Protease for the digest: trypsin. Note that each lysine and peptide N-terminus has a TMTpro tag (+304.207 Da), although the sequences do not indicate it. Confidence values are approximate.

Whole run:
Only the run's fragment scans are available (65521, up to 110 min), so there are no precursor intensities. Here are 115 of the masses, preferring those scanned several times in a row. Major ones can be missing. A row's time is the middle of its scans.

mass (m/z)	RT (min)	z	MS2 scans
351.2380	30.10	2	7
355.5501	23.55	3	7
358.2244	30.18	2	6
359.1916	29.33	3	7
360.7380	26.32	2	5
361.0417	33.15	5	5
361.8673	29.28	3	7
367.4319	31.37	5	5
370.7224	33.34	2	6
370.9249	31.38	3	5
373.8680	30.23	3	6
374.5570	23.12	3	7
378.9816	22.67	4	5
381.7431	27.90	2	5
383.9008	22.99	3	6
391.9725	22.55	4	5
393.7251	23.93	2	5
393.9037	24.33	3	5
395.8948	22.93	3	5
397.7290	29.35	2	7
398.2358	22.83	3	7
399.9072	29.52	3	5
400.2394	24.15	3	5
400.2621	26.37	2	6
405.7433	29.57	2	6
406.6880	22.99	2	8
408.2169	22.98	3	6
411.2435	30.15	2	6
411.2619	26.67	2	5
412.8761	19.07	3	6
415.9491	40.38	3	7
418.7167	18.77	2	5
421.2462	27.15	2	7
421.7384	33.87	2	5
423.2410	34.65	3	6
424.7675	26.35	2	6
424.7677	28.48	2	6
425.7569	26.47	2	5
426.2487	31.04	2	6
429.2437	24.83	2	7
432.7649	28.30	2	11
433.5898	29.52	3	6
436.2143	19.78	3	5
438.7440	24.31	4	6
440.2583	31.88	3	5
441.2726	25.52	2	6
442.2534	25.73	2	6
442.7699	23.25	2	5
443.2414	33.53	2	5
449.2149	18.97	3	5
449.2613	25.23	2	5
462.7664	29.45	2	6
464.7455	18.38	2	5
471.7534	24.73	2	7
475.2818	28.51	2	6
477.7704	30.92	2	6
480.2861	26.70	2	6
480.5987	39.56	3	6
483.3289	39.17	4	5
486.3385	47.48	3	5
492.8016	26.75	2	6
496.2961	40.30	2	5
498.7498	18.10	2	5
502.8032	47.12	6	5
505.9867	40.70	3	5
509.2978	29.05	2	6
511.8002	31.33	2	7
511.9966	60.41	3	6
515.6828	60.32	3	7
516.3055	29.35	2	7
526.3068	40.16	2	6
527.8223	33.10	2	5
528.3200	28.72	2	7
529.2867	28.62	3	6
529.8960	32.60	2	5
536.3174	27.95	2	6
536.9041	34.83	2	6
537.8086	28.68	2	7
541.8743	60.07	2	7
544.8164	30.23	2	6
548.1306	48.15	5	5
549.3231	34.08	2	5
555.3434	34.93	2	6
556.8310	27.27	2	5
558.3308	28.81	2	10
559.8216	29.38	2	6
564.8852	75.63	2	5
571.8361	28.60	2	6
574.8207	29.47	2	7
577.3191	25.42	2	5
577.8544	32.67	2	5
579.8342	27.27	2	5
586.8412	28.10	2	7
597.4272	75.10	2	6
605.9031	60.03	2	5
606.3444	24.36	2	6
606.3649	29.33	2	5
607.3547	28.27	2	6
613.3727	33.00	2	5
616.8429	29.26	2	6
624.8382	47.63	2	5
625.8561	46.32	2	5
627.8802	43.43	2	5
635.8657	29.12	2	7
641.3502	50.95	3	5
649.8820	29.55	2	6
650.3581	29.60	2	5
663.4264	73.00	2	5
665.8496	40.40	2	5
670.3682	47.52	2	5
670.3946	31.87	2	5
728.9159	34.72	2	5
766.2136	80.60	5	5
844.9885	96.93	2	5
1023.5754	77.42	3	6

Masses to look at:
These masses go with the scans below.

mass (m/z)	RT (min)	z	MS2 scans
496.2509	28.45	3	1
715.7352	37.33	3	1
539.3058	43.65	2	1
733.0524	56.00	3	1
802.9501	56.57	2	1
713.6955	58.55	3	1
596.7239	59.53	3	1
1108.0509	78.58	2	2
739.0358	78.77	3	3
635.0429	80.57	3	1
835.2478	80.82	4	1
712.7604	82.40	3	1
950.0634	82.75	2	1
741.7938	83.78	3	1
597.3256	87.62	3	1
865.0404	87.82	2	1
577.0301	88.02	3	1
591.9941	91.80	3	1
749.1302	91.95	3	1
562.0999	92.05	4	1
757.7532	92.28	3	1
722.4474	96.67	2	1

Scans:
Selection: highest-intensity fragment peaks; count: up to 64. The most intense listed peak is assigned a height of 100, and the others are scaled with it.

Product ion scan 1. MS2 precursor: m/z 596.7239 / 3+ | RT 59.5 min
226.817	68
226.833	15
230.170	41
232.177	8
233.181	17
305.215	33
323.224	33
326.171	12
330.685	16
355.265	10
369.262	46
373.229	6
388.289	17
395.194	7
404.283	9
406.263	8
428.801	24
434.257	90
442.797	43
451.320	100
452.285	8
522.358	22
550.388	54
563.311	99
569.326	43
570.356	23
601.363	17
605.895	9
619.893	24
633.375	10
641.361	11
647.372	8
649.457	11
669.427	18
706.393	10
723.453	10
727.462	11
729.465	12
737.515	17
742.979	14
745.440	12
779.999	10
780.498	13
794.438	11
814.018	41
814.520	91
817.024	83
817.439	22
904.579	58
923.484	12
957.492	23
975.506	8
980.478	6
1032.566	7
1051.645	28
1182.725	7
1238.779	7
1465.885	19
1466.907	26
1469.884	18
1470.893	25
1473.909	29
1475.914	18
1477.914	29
Assignments: y1 451.32 | y2 550.39 | y3 649.46 | y6 904.58 | y7 1051.65 | b1 737.52 | b1^2+ 369.26 | b2^2+ 442.80 | b5^2+ 570.36 | b6 1238.78 | b6^2+ 619.89 | b7^2+ 669.43 | tag ion 305.22
Sequences that fit:
#1 KFPGTVVK (prob. 0.98)

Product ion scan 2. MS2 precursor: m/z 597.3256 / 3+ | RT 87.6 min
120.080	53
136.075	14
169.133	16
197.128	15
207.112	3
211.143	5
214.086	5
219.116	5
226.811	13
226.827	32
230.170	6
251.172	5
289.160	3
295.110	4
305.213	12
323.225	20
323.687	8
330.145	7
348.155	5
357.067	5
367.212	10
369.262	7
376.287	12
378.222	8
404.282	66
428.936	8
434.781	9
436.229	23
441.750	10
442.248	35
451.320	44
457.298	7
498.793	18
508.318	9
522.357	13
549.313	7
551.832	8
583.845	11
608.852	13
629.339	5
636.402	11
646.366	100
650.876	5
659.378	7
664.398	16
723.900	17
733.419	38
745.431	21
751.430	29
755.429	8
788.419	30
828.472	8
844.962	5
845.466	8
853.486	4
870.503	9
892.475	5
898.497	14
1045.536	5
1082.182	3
Assignments: y3 289.16 | y4 436.23 | y5 549.31 | y6 646.37 | y6^2+ 323.69 | y7 745.43 | y8 892.48 | b1 404.28 | b3 664.40 | b4 751.43 | b5 898.50 | b6 1045.54 | y6-17 629.34 | y8-64 828.47 | b4-18 733.42 | a1 376.29 | a3 636.40 | a5 870.50 | internal-VP-28 169.13 | internal-VP 197.13 | internal-PI 211.14 | internal-FM[+15.9949] 295.11 | internal-PYS-18 330.15 | internal-PYS 348.16 | imm(F) 120.08 | imm(Y) 136.08 | tag ion 305.21
Sequences that fit:
#1 VPYSFM[+15.9949]VPIFGGR (prob. 0.70)
#2 VPYSFM[+15.9949]VPLFGGR (prob. 0.30)

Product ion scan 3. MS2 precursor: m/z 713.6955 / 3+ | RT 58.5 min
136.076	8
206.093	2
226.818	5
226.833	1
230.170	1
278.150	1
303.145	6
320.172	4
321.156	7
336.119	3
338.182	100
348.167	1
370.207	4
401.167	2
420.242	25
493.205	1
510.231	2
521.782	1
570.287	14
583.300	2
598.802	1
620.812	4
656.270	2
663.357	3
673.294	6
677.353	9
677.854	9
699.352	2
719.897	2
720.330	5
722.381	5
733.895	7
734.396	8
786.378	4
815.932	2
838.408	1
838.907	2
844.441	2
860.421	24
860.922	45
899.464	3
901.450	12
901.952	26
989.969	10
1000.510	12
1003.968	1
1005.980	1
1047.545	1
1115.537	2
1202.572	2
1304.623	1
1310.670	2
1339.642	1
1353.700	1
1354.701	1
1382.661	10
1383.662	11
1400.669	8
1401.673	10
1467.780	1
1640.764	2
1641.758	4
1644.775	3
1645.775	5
Assignments: y2 338.18 | y4 510.23 | y5 673.29 | y6 786.38 | y7 899.46 | y8 1000.51 | y9 1115.54 | y10 1202.57 | y12 1400.67 | y14^2+ 860.42 | b1 420.24 | b2 583.30 | b3^2+ 370.21 | b7^2+ 570.29 | b8^2+ 620.81 | b9 1353.70 | b9^2+ 677.35 | b10^2+ 733.90 | b13^2+ 901.45 | y2-18 320.17 | y2-17 321.16 | y4-17 493.21 | y5-17 656.27 | y12-18 1382.66 | b3-17 722.38 | internal-YGD 336.12 | internal-PTSD 401.17 | imm(Y) 136.08 | b9^2+ isotope 677.85 | b10^2+ isotope 734.40 | y14^2+ isotope 860.92 | b9 isotope 1354.70 | y12-18 isotope 1383.66 | y12 isotope 1401.67
Sequences that fit:
#1 DYRPTSDTLIYGDYR (prob. 0.99)

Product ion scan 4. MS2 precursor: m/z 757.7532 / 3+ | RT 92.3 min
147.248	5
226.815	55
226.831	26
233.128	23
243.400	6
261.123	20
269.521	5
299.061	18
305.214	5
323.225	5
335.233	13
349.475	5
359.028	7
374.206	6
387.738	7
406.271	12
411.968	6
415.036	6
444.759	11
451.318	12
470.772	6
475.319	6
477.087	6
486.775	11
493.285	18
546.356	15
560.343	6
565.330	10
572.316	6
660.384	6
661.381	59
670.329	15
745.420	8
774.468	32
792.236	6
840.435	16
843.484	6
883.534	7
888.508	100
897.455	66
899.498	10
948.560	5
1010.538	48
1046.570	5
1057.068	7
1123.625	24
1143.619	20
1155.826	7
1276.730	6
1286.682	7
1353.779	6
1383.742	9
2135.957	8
Assignments: y5 670.33 | y7 840.44 | y8 897.46 | y9 1010.54 | y10 1123.63 | y11 1286.68 | y12 1383.74 | b2 475.32 | b3 546.36 | b4 661.38 | b5 774.47 | b6 888.51 | internal-PY-28 233.13 | internal-PY 261.12 | internal-PYI 374.21 | tag ion 305.21
Sequences that fit:
#1 GLADLNPYILGGLGQFYR (prob. 0.99)

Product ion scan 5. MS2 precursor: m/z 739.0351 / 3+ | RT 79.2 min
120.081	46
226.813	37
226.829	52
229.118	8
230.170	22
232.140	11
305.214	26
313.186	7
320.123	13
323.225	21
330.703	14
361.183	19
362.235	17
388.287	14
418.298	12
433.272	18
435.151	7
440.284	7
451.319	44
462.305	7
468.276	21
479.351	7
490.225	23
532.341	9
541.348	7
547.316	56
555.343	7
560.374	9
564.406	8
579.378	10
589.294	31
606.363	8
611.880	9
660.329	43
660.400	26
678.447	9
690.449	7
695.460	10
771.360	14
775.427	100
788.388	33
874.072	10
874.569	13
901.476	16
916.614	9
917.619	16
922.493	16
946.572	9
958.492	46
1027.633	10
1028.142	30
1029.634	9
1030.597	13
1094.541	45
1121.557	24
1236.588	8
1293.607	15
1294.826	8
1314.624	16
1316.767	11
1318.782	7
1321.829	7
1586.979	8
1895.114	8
Assignments: y2 232.14 | y3 361.18 | y4 490.23 | y5 589.29 | y6 660.33 | y7 788.39 | y8 901.48 | y9 958.49 | y10 1121.56 | y11 1236.59 | y12 1293.61 | b1 362.24 | b2 433.27 | b3 547.32 | b4 660.40 | b5 775.43 | b6 922.49 | b8 1094.54 | b10 1314.62 | y7-17 771.36 | internal-LD 229.12 | internal-LQA 313.19 | internal-DFG 320.12 | internal-DFGD 435.15 | imm(F) 120.08 | tag ion 305.21
Sequences that fit:
#1 GANLDFGDYGLQAVEEGR (prob. 0.99)

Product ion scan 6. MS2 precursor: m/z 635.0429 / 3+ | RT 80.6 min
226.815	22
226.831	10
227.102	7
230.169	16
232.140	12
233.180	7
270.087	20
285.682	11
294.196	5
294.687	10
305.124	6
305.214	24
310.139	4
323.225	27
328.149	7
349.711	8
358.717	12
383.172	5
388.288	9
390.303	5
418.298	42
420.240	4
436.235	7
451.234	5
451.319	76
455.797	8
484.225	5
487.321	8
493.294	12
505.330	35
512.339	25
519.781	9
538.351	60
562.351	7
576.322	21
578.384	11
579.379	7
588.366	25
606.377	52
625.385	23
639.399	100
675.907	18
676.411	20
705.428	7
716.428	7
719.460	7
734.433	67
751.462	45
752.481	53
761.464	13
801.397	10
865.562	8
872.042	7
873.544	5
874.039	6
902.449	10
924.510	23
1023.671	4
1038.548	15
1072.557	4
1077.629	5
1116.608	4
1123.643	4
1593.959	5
Assignments: y1 451.32 | y2 538.35 | y3 639.40 | y4 752.48 | y5 865.56 | b1 418.30 | b2 505.33 | b3 606.38 | b4 734.43 | b5 924.51 | b6 1038.55 | b2-18 487.32 | b3-18 588.37 | b4-18 716.43 | a1 390.30 | a3 578.38 | internal-W[+3.9949]N 305.12 | tag ion 305.21
Sequences that fit:
#1 LSTQW[+3.9949]NLLTSK (prob. 0.90)

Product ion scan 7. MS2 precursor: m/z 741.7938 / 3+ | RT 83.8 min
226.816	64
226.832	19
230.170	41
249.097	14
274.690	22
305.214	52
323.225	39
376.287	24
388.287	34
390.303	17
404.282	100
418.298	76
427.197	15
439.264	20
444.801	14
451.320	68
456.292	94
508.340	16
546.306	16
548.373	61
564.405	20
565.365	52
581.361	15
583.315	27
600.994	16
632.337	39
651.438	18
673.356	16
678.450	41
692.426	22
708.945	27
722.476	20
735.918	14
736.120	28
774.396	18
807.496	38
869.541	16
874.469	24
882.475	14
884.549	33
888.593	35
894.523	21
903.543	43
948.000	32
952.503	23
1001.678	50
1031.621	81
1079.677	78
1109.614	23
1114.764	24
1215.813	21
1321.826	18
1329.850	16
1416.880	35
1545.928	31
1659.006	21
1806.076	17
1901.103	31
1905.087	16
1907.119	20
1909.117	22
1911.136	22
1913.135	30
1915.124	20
Assignments: y4 456.29 | y5 888.59 | y5^2+ 444.80 | y6 1001.68 | y7 1114.76 | y8 1215.81 | y9 1329.85 | y10 1416.88 | y10^2+ 708.95 | y11 1545.93 | y12 1659.01 | y13 1806.08 | y13^2+ 903.54 | b1 418.30 | b2 565.37 | b3 678.45 | b4 807.50 | b5 894.52 | b7 1109.61 | b10^2+ 884.55 | y4-17 439.26 | a1 390.30 | parent-17^3+ 736.12 | tag ion 305.21
Sequences that fit:
#1 LFLESNTILKPAIR (prob. 0.99)
Looks chimeric with: VPIFASIK (2+, m/z 741.98): y1 451.32 | y2 564.41 | y3 651.44 | y4 722.48 | y5 869.54 | y7 1079.68

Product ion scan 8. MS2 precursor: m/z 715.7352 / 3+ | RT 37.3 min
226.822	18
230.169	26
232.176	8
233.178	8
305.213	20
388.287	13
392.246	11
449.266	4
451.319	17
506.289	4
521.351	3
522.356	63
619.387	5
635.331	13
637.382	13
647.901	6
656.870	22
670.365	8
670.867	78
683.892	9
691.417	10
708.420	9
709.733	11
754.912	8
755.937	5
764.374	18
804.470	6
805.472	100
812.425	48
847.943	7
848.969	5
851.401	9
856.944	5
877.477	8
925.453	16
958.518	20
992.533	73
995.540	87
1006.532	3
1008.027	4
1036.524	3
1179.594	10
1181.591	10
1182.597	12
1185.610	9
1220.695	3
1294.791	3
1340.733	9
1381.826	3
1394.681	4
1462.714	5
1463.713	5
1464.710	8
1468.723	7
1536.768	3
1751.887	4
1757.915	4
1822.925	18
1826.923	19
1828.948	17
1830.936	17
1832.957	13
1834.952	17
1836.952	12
Assignments: y1 451.32 | y2 522.36 | y3 637.38 | y4 708.42 | y5 805.47 | y6^2+ 619.39 | y7 1294.79 | y7^2+ 647.90 | y8 1381.83 | y8^2+ 691.42 | y9^2+ 755.94 | y11^2+ 848.97 | y12^2+ 877.48 | b1 392.25 | b2 449.27 | b3 506.29 | b4 635.33 | b5 764.37 | b6 851.40 | b8 1340.73 | b8^2+ 670.87 | b10^2+ 754.91 | b11^2+ 812.43 | b12^2+ 847.94 | parent-18^3+ 709.73 | tag ion 305.21
Sequences that fit:
#1 SGGEESGKPADAK (prob. 0.99)

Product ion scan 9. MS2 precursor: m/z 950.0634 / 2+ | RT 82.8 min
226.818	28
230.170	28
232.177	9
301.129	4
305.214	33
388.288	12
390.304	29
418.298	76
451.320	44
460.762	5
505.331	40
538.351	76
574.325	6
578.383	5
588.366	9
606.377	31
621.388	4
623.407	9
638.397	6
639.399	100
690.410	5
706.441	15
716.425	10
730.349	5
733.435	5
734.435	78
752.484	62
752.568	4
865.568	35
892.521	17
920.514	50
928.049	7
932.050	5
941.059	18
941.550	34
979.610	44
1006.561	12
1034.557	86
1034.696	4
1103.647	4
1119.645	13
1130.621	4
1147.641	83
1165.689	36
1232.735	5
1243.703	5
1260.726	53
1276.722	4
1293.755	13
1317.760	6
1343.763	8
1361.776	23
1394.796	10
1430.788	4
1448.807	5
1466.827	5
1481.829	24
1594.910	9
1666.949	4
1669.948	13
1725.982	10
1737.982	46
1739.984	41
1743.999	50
Relative to scan 6, this peptide measures about 3.99 Da lighter. Shared peaks include scan 6's b2, b3, b4, y1, y2, y3, y4 and y5. Moved by the same mass: scan 6's b5 to 920.51, b6 to 1034.56.
Assignments: y1 451.32 | y2 538.35 | y3 639.40 | y4 752.48 | y5 865.57 | y6 979.61 | y7 1165.69 | y8 1293.76 | y9 1394.80 | y10 1481.83 | b1 418.30 | b2 505.33 | b3 606.38 | b4 734.44 | b5 920.51 | b6 1034.56 | b7 1147.64 | b8 1260.73 | b9 1361.78 | b10 1448.81 | y3-18 621.39 | y8-17 1276.72 | b3-18 588.37 | b4-18 716.43 | b7-17 1130.62 | b8-17 1243.70 | b9-18 1343.76 | b10-18 1430.79 | a1 390.30 | a3 578.38 | a4 706.44 | a5 892.52 | a6 1006.56 | a7 1119.65 | a8 1232.74 | parent-18^2+ 941.06 | parent-17^2+ 941.55 | internal-WN 301.13 | tag ion 305.21
Sequences that fit:
#1 LSTQWNLLTSK (prob. 0.99)

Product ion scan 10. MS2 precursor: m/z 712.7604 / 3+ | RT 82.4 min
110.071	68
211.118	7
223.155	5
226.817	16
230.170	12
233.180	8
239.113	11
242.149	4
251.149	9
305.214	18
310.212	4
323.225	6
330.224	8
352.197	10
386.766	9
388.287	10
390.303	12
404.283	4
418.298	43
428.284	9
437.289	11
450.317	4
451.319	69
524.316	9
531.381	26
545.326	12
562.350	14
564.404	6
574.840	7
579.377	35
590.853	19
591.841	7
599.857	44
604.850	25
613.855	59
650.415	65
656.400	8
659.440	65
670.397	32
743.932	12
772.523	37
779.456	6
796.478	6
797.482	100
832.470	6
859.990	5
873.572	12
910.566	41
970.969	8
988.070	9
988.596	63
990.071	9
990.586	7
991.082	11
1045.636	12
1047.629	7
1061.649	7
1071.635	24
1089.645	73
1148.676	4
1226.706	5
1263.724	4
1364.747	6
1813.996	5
Assignments: y1 451.32 | y2 579.38 | y3 650.42 | y4 797.48 | y5 910.57 | y6 1047.63 | y6^2+ 524.32 | y7 1148.68 | y7^2+ 574.84 | y9 1364.75 | y12^2+ 859.99 | b1 418.30 | b2 531.38 | b3 659.44 | b4 772.52 | b5 873.57 | b6 988.60 | b7 1089.65 | b8 1226.71 | b8^2+ 613.86 | b9^2+ 670.40 | b10^2+ 743.93 | b11^2+ 779.46 | y2-17 562.35 | b7-18 1071.64 | b8-18^2+ 604.85 | a1 390.30 | a7 1061.65 | internal-TH-28 211.12 | internal-HL-28 223.16 | internal-TH 239.11 | internal-LQ 242.15 | internal-HL 251.15 | internal-THL 352.20 | imm(H) 110.07 | tag ion 305.21
Sequences that fit:
#1 ILQITDTHLFAQK (prob. 0.99)

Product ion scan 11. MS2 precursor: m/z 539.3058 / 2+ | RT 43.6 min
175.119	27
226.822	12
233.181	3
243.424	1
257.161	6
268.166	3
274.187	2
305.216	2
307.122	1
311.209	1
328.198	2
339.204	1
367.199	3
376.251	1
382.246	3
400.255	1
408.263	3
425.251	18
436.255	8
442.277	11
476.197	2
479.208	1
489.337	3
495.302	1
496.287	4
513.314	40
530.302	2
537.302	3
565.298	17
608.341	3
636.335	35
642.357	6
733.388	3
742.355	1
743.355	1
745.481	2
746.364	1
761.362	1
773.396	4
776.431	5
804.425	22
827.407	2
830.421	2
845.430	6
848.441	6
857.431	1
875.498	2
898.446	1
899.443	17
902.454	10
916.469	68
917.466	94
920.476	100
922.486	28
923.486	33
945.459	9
Assignments: y1 175.12 | y2 274.19 | y4 442.28 | y5 513.31 | y5^2+ 257.16 | y6 642.36 | b1 436.26 | b2 565.30 | b3 636.34 | b4 733.39 | b5 804.43 | y3-17 328.20 | y4-17 425.25 | y5-17 496.29 | a1 408.26 | a2 537.30 | a3 608.34 | a5 776.43 | parent-18^2+ 530.30 | internal-PAV 268.17 | internal-APAV 339.20 | tag ion 305.22
Sequences that fit:
#1 MEAPAVR (prob. 0.99)

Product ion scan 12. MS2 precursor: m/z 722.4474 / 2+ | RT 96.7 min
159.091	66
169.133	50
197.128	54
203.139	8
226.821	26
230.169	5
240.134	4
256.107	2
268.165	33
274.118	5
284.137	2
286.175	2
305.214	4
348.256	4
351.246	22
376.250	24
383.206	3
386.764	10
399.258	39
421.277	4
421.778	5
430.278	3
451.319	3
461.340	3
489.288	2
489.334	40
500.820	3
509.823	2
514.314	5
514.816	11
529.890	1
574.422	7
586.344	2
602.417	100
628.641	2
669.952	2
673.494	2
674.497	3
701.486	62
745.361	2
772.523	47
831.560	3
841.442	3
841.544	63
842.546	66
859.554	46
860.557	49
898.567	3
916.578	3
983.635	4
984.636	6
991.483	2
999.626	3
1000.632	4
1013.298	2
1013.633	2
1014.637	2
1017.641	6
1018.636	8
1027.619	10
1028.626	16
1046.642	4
Assignments: y2 203.14 | y4 399.26 | b1 376.25 | b2 489.33 | b3 602.42 | b4 701.49 | b5 772.52 | b6 859.55 | b6-18 841.54 | b7-18 1027.62 | a1 348.26 | a2 461.34 | a3 574.42 | a4 673.49 | a6 831.56 | internal-PV-28 169.13 | internal-PV 197.13 | internal-SW-18 256.11 | internal-PVA 268.17 | internal-SW 274.12 | internal-WP 284.14 | internal-WPV 383.21 | imm(W) 159.09 | tag ion 305.21 | b6-18 isotope 842.55 | b6 isotope 860.56
Sequences that fit:
#1 ALLVASWPVAL (prob. 0.95)

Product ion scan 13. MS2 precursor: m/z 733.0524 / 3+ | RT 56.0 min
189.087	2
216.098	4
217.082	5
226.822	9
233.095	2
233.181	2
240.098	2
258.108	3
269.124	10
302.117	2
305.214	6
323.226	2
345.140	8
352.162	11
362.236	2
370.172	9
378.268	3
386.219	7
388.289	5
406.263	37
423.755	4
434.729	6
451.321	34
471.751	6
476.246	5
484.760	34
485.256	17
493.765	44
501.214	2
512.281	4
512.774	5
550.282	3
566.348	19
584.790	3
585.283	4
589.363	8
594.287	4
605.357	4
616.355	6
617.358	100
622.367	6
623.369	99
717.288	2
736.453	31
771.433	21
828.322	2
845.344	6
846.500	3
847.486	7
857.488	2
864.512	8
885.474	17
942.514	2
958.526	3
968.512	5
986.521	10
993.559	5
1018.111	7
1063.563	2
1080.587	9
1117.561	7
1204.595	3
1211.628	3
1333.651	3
Assignments: y1 451.32 | y2 566.35 | y3 623.37 | y4 736.45 | y5 864.51 | y6 993.56 | y7 1080.59 | y8 1211.63 | b1 406.26 | b3 617.36 | b5 771.43 | b6 885.47 | b7 986.52 | b8 1117.56 | b9 1204.60 | b10 1333.65 | y3-18 605.36 | y5-18 846.50 | y5-17 847.49 | y5-18^2+ 423.76 | y7-17 1063.56 | b7-18 968.51 | a1 378.27 | a3 589.36 | a7 958.53 | internal-SE-28 189.09 | internal-NT 216.10 | internal-SE 217.08 | internal-TM 233.10 | internal-EQ-18 240.10 | internal-EQ 258.11 | internal-NPG 269.12 | internal-SEQ 345.14 | internal-PGNT 370.17 | internal-PGNTM 501.21 | tag ion 305.21
Sequences that fit:
#1 TPNPGNTMSEQLGDK (prob. 0.99)

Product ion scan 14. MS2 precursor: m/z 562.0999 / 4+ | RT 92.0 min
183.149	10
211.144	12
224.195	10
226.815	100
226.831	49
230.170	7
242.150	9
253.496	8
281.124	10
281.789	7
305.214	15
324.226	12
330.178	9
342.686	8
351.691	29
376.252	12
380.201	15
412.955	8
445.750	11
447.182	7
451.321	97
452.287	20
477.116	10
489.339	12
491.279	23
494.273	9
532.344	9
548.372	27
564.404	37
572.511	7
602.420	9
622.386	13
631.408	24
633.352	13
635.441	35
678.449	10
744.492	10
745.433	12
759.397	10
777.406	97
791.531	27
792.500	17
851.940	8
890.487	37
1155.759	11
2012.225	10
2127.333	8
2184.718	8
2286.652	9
Assignments: y1 451.32 | y2 564.40 | y3 635.44 | y5 791.53 | y10^2+ 678.45 | b1 376.25 | b2 491.28 | b4 633.35 | b6 777.41 | b7 890.49 | b6-18 759.40 | internal-LP-28 183.15 | internal-LP 211.14 | internal-LQ 242.15 | internal-LPL 324.23 | internal-PLLQ 452.29 | tag ion 305.21
Sequences that fit:
#1 ADAASGLPLLQLGVALK (prob. 0.99)

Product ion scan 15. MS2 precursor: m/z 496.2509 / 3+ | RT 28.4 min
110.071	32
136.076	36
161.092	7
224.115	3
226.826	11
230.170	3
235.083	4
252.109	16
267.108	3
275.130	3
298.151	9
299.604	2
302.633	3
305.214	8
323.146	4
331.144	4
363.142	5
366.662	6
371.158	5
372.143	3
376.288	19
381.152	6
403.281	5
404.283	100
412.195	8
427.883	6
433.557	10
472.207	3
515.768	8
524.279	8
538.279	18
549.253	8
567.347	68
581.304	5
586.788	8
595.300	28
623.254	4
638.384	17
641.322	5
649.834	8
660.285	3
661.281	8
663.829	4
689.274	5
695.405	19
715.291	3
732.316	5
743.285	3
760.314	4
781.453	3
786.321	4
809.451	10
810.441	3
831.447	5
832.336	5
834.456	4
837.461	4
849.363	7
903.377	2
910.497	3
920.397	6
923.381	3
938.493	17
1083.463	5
Assignments: y2 161.09 | y3 298.15 | y4 412.20 | y5 549.25 | y5^2+ 275.13 | y8 849.36 | y9 920.40 | y10 1083.46 | b1 404.28 | b2 567.35 | b3 638.38 | b4 695.41 | b5 809.45 | b6 938.49 | b7^2+ 538.28 | b8^2+ 595.30 | b9^2+ 663.83 | y6-18 660.29 | y8-17 832.34 | y9-17 903.38 | b8-17^2+ 586.79 | a1 376.29 | a5 781.45 | a6 910.50 | internal-HN-28 224.12 | internal-HN 252.11 | internal-EH 267.11 | internal-NHA 323.15 | internal-NEH-18 363.14 | internal-NEH 381.15 | imm(H) 110.07 | imm(Y) 136.08 | tag ion 305.21
Sequences that fit:
#1 VYAGNEHNHAA (prob. 0.99)

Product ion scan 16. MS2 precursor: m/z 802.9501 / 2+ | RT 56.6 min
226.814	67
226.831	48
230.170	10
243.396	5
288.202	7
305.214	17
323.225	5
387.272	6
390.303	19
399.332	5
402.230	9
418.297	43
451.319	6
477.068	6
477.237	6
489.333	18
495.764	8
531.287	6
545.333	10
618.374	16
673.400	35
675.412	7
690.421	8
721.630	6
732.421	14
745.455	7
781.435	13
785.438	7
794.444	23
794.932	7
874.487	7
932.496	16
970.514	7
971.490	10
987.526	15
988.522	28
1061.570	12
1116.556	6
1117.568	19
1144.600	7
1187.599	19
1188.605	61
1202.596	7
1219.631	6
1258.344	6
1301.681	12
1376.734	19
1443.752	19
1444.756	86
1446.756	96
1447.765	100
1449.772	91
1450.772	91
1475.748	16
Assignments: y2 288.20 | y3 387.27 | y5 545.33 | y7 673.40 | y10 987.53 | y11 1116.56 | y12 1187.60 | b1 418.30 | b2 489.33 | b3 618.37 | b4 732.42 | b6 932.50 | b9 1117.57 | b5-18 785.44 | b7-18 971.49 | a1 390.30 | parent-17^2+ 794.44 | tag ion 305.21
Sequences that fit:
#1 LAENAEGAGTVLR (prob. 0.99)

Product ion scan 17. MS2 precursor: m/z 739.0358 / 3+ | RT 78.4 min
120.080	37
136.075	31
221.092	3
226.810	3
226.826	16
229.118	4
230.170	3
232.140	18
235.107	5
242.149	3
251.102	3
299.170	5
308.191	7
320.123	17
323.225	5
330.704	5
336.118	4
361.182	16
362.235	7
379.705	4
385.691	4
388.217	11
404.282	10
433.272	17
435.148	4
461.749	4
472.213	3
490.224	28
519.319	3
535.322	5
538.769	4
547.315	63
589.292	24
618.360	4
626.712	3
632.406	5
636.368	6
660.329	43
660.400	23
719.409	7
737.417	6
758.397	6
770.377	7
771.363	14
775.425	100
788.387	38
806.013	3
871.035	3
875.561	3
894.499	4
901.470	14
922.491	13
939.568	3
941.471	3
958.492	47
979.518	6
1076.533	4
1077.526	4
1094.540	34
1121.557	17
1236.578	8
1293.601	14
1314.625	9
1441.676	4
Same precursor as scan 5. The peaks in common include that scan's y5, y6, y7, y8, y9, y10, y11 and y12.
Assignments: y2 232.14 | y3 361.18 | y4 490.22 | y5 589.29 | y6 660.33 | y7 788.39 | y8 901.47 | y9 958.49 | y10 1121.56 | y11 1236.58 | y12 1293.60 | b1 362.24 | b2 433.27 | b3 547.32 | b4 660.40 | b5 775.43 | b6 922.49 | b7 979.52 | b8 1094.54 | b10 1314.63 | y4-18 472.21 | y7-18 770.38 | y7-17 771.36 | y7-18^2+ 385.69 | y9-17 941.47 | b5-17 758.40 | b8-18 1076.53 | a3 519.32 | a4 632.41 | a6 894.50 | internal-YG 221.09 | internal-LD 229.12 | internal-LQ 242.15 | internal-ANL 299.17 | internal-DFG 320.12 | internal-GDY 336.12 | internal-DFGD 435.15 | imm(F) 120.08 | imm(Y) 136.08
Sequences that fit:
#1 GANLDFGDYGLQAVEEGR (prob. 0.99)

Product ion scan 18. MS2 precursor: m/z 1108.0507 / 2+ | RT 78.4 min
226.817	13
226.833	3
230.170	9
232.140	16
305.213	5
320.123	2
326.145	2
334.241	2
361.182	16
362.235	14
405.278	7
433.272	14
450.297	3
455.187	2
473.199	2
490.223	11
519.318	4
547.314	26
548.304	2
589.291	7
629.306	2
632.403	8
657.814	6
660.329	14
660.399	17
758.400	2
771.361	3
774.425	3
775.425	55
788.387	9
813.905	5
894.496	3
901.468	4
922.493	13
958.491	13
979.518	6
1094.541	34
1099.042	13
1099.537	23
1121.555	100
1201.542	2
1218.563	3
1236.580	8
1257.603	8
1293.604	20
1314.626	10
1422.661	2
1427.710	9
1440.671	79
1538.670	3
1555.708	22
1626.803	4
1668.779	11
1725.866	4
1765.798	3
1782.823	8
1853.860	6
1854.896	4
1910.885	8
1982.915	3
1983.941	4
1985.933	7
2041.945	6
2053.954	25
Same neutral mass as scan 17, at another charge and at about the same time. Shared peaks include scan 17's y5, y6, y7, y8, y9, y10, y11 and y12.
Assignments: y2 232.14 | y3 361.18 | y4 490.22 | y5 589.29 | y6 660.33 | y7 788.39 | y8 901.47 | y9 958.49 | y10 1121.56 | y11 1236.58 | y12 1293.60 | y13 1440.67 | y14 1555.71 | y15 1668.78 | y16 1782.82 | y17 1853.86 | b1 362.24 | b2 433.27 | b3 547.31 | b4 660.40 | b5 775.43 | b6 922.49 | b7 979.52 | b8 1094.54 | b9 1257.60 | b10 1314.63 | b11 1427.71 | b13 1626.80 | b14 1725.87 | b16 1983.94 | y4-17 473.20 | y7-17 771.36 | y11-18 1218.56 | y13-18 1422.66 | y14-17 1538.67 | y16-17 1765.80 | b5-17 758.40 | a1 334.24 | a2 405.28 | a3 519.32 | a4 632.40 | a6 894.50 | parent-18^2+ 1099.04 | parent-17^2+ 1099.54 | internal-DFG 320.12 | tag ion 305.21
Sequences that fit:
#1 GANLDFGDYGLQAVEEGR (prob. 0.99)

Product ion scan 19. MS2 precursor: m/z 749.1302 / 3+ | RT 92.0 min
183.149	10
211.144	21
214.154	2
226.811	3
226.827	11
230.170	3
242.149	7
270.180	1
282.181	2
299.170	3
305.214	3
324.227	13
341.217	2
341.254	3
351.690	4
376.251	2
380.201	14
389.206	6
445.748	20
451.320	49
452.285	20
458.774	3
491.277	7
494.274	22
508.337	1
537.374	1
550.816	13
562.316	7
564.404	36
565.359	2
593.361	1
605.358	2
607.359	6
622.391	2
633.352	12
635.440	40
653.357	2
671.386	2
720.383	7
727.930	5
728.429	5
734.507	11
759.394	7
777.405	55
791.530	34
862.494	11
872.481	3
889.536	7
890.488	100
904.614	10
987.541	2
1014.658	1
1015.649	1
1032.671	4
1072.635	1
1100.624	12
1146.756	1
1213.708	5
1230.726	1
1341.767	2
The same neutral mass as scan 14, at another charge and at about the same time. Shared peaks include that scan's b2, b4, b6, b7, y1, y2, y3 and y5.
Assignments: y1 451.32 | y2 564.40 | y3 635.44 | y4 734.51 | y5 791.53 | y6 904.61 | y7 1032.67 | b1 376.25 | b2 491.28 | b3 562.32 | b4 633.35 | b5 720.38 | b6 777.41 | b7 890.49 | b8 987.54 | b9 1100.62 | b10 1213.71 | b11 1341.77 | y7-17 1015.65 | b6-18 759.39 | b7-18 872.48 | a4 605.36 | a7 862.49 | a9 1072.64 | internal-LP-28 183.15 | internal-LP 211.14 | internal-LQ-28 214.15 | internal-LQ 242.15 | internal-LGV 270.18 | internal-QLG 299.17 | internal-LPL 324.23 | internal-LGVA 341.22 | internal-PLLQ 452.29 | internal-PLLQLG 622.39 | tag ion 305.21
Sequences that fit:
#1 ADAASGLPLLQLGVALK (prob. 0.99)

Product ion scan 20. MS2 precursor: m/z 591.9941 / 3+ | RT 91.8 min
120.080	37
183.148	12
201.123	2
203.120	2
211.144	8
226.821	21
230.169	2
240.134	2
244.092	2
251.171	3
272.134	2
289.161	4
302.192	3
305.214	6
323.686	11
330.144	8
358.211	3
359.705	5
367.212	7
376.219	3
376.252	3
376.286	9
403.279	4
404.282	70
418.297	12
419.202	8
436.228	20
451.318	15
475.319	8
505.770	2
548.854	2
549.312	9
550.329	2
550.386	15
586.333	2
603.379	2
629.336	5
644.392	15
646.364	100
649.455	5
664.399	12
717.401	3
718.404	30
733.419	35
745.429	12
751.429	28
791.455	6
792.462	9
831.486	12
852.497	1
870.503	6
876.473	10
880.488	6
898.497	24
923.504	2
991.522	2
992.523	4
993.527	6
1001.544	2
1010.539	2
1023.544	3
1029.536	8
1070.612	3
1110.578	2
Assignments: y3 289.16 | y4 436.23 | y5 549.31 | y6 646.36 | y6^2+ 323.69 | y7 745.43 | y8 876.47 | y9 1023.54 | y10 1110.58 | b1 404.28 | b3 664.40 | b4 751.43 | b5 898.50 | b6 1029.54 | y3-17 272.13 | y4-17 419.20 | y6-17 629.34 | b4-18 733.42 | b5-18 880.49 | a1 376.29 | a5 870.50 | a6 1001.54 | internal-PI-28 183.15 | internal-PI 211.14 | internal-PIF 358.21 | imm(F) 120.08 | tag ion 305.21
Sequences that fit:
#1 VPYSFMVPIFGGR (prob. 0.70)
#2 VPYSFMVPLFGGR (prob. 0.30)

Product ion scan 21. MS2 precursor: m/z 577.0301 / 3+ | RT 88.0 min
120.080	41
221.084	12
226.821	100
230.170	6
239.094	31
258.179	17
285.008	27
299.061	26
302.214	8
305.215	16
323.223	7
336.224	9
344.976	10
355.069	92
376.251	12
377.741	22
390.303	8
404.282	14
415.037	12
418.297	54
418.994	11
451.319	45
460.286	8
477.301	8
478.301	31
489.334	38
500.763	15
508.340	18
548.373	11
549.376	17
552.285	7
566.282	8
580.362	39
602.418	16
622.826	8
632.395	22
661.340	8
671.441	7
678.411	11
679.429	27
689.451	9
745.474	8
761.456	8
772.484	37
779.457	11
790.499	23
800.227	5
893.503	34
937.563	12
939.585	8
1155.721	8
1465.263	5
Assignments: y1 451.32 | y2 580.36 | y3 679.43 | y5 939.59 | b1 376.25 | b2 489.33 | b3 602.42 | b4 689.45 | b5 790.50 | b6 937.56 | b4-18 671.44 | b5-18 772.48 | imm(F) 120.08 | tag ion 305.22
Sequences that fit:
#1 ALISTFLVEK (prob. 0.50)
#2 ALISTFIVEK (prob. 0.50)

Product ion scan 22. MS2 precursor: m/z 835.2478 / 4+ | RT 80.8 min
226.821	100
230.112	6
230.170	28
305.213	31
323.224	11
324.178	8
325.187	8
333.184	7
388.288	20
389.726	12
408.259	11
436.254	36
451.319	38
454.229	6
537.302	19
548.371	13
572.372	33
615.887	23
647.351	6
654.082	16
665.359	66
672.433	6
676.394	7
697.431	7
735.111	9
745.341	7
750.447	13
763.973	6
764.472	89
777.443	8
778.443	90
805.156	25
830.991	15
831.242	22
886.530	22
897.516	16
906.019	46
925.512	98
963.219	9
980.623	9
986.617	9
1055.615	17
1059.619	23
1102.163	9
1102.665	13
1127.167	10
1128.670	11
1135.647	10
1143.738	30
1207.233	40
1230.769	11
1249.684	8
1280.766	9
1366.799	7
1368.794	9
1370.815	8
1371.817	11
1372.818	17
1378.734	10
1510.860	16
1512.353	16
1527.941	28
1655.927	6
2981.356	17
Assignments: y1 451.32 | y4 1143.74 | y4^2+ 572.37 | y5 1230.77 | y5^2+ 615.89 | y6^2+ 672.43 | y8 1527.94 | y8^2+ 764.47 | y9^2+ 980.62 | y9^3+ 654.08 | y11^2+ 1102.16 | y11^3+ 735.11 | y13^2+ 1207.23 | y13^3+ 805.16 | y14^2+ 1280.77 | b1 436.25 | b2 537.30 | b3 665.36 | b4 778.44 | b5 925.51 | b7 1135.65 | b8 1249.68 | b9 1378.73 | b10^2+ 906.02 | b17^3+ 963.22 | b3-18 647.35 | b10-17^2+ 897.52 | a1 408.26 | a4 750.45 | parent-17^4+ 830.99 | internal-TQ 230.11 | internal-PLN 325.19 | internal-PLNE 454.23 | internal-NEK 676.39 | internal-PLNEK 886.53 | tag ion 305.21 | parent-17^4+ isotope 831.24 | y11^2+ isotope 1102.67
Sequences that fit:
#1 MTQLFPLNEKPSLSPYKK (prob. 0.99)

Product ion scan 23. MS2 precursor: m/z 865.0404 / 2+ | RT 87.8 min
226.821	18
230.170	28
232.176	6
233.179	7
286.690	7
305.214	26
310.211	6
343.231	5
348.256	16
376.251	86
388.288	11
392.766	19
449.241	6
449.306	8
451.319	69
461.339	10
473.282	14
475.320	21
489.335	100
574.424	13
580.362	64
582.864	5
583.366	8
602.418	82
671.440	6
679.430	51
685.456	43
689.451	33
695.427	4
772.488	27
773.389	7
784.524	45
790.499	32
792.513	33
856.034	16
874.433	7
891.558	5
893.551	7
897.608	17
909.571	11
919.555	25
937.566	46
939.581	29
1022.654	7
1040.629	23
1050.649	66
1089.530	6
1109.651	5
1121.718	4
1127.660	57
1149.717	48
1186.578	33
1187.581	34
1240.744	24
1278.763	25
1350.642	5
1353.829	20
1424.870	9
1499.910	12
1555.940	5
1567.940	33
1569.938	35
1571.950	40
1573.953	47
Assignments: y1 451.32 | y2 580.36 | y3 679.43 | y4 792.51 | y5 939.58 | y6 1040.63 | y7 1127.66 | y8 1240.74 | y9 1353.83 | b1 376.25 | b2 489.34 | b3 602.42 | b4 689.45 | b5 790.50 | b6 937.57 | b7 1050.65 | b8 1149.72 | b9 1278.76 | y7-18 1109.65 | b4-18 671.44 | b5-18 772.49 | b6-18 919.56 | a1 348.26 | a2 461.34 | a3 574.42 | a6 909.57 | a7 1022.65 | a8 1121.72 | parent-18^2+ 856.03 | internal-ISTF 449.24 | tag ion 305.21
Sequences that fit:
#1 ALISTFLVEK (prob. 0.50)
#2 ALISTFIVEK (prob. 0.50)

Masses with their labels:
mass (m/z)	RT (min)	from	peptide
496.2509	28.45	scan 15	VYAGNEHNHAA
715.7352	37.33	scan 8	SGGEESGKPADAK
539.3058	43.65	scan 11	MEAPAVR
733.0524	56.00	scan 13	TPNPGNTMSEQLGDK
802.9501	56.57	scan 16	LAENAEGAGTVLR
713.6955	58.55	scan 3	DYRPTSDTLIYGDYR
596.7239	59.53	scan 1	KFPGTVVK
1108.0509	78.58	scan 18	GANLDFGDYGLQAVEEGR
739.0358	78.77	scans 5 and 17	GANLDFGDYGLQAVEEGR
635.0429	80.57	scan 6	LSTQW[+3.9949]NLLTSK
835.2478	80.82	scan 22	MTQLFPLNEKPSLSPYKK
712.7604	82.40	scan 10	ILQITDTHLFAQK
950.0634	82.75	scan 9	LSTQWNLLTSK
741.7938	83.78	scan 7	LFLESNTILKPAIR
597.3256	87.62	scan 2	VPYSFM[+15.9949]VPIFGGR (I or L uncertain)
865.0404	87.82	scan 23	ALISTFLVEK (I or L uncertain)
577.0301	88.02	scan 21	ALISTFLVEK (I or L uncertain)
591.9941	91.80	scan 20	VPYSFMVPIFGGR (I or L uncertain)
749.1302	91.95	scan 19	ADAASGLPLLQLGVALK
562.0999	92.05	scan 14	ADAASGLPLLQLGVALK
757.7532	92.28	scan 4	GLADLNPYILGGLGQFYR
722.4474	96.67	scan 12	ALLVASWPVAL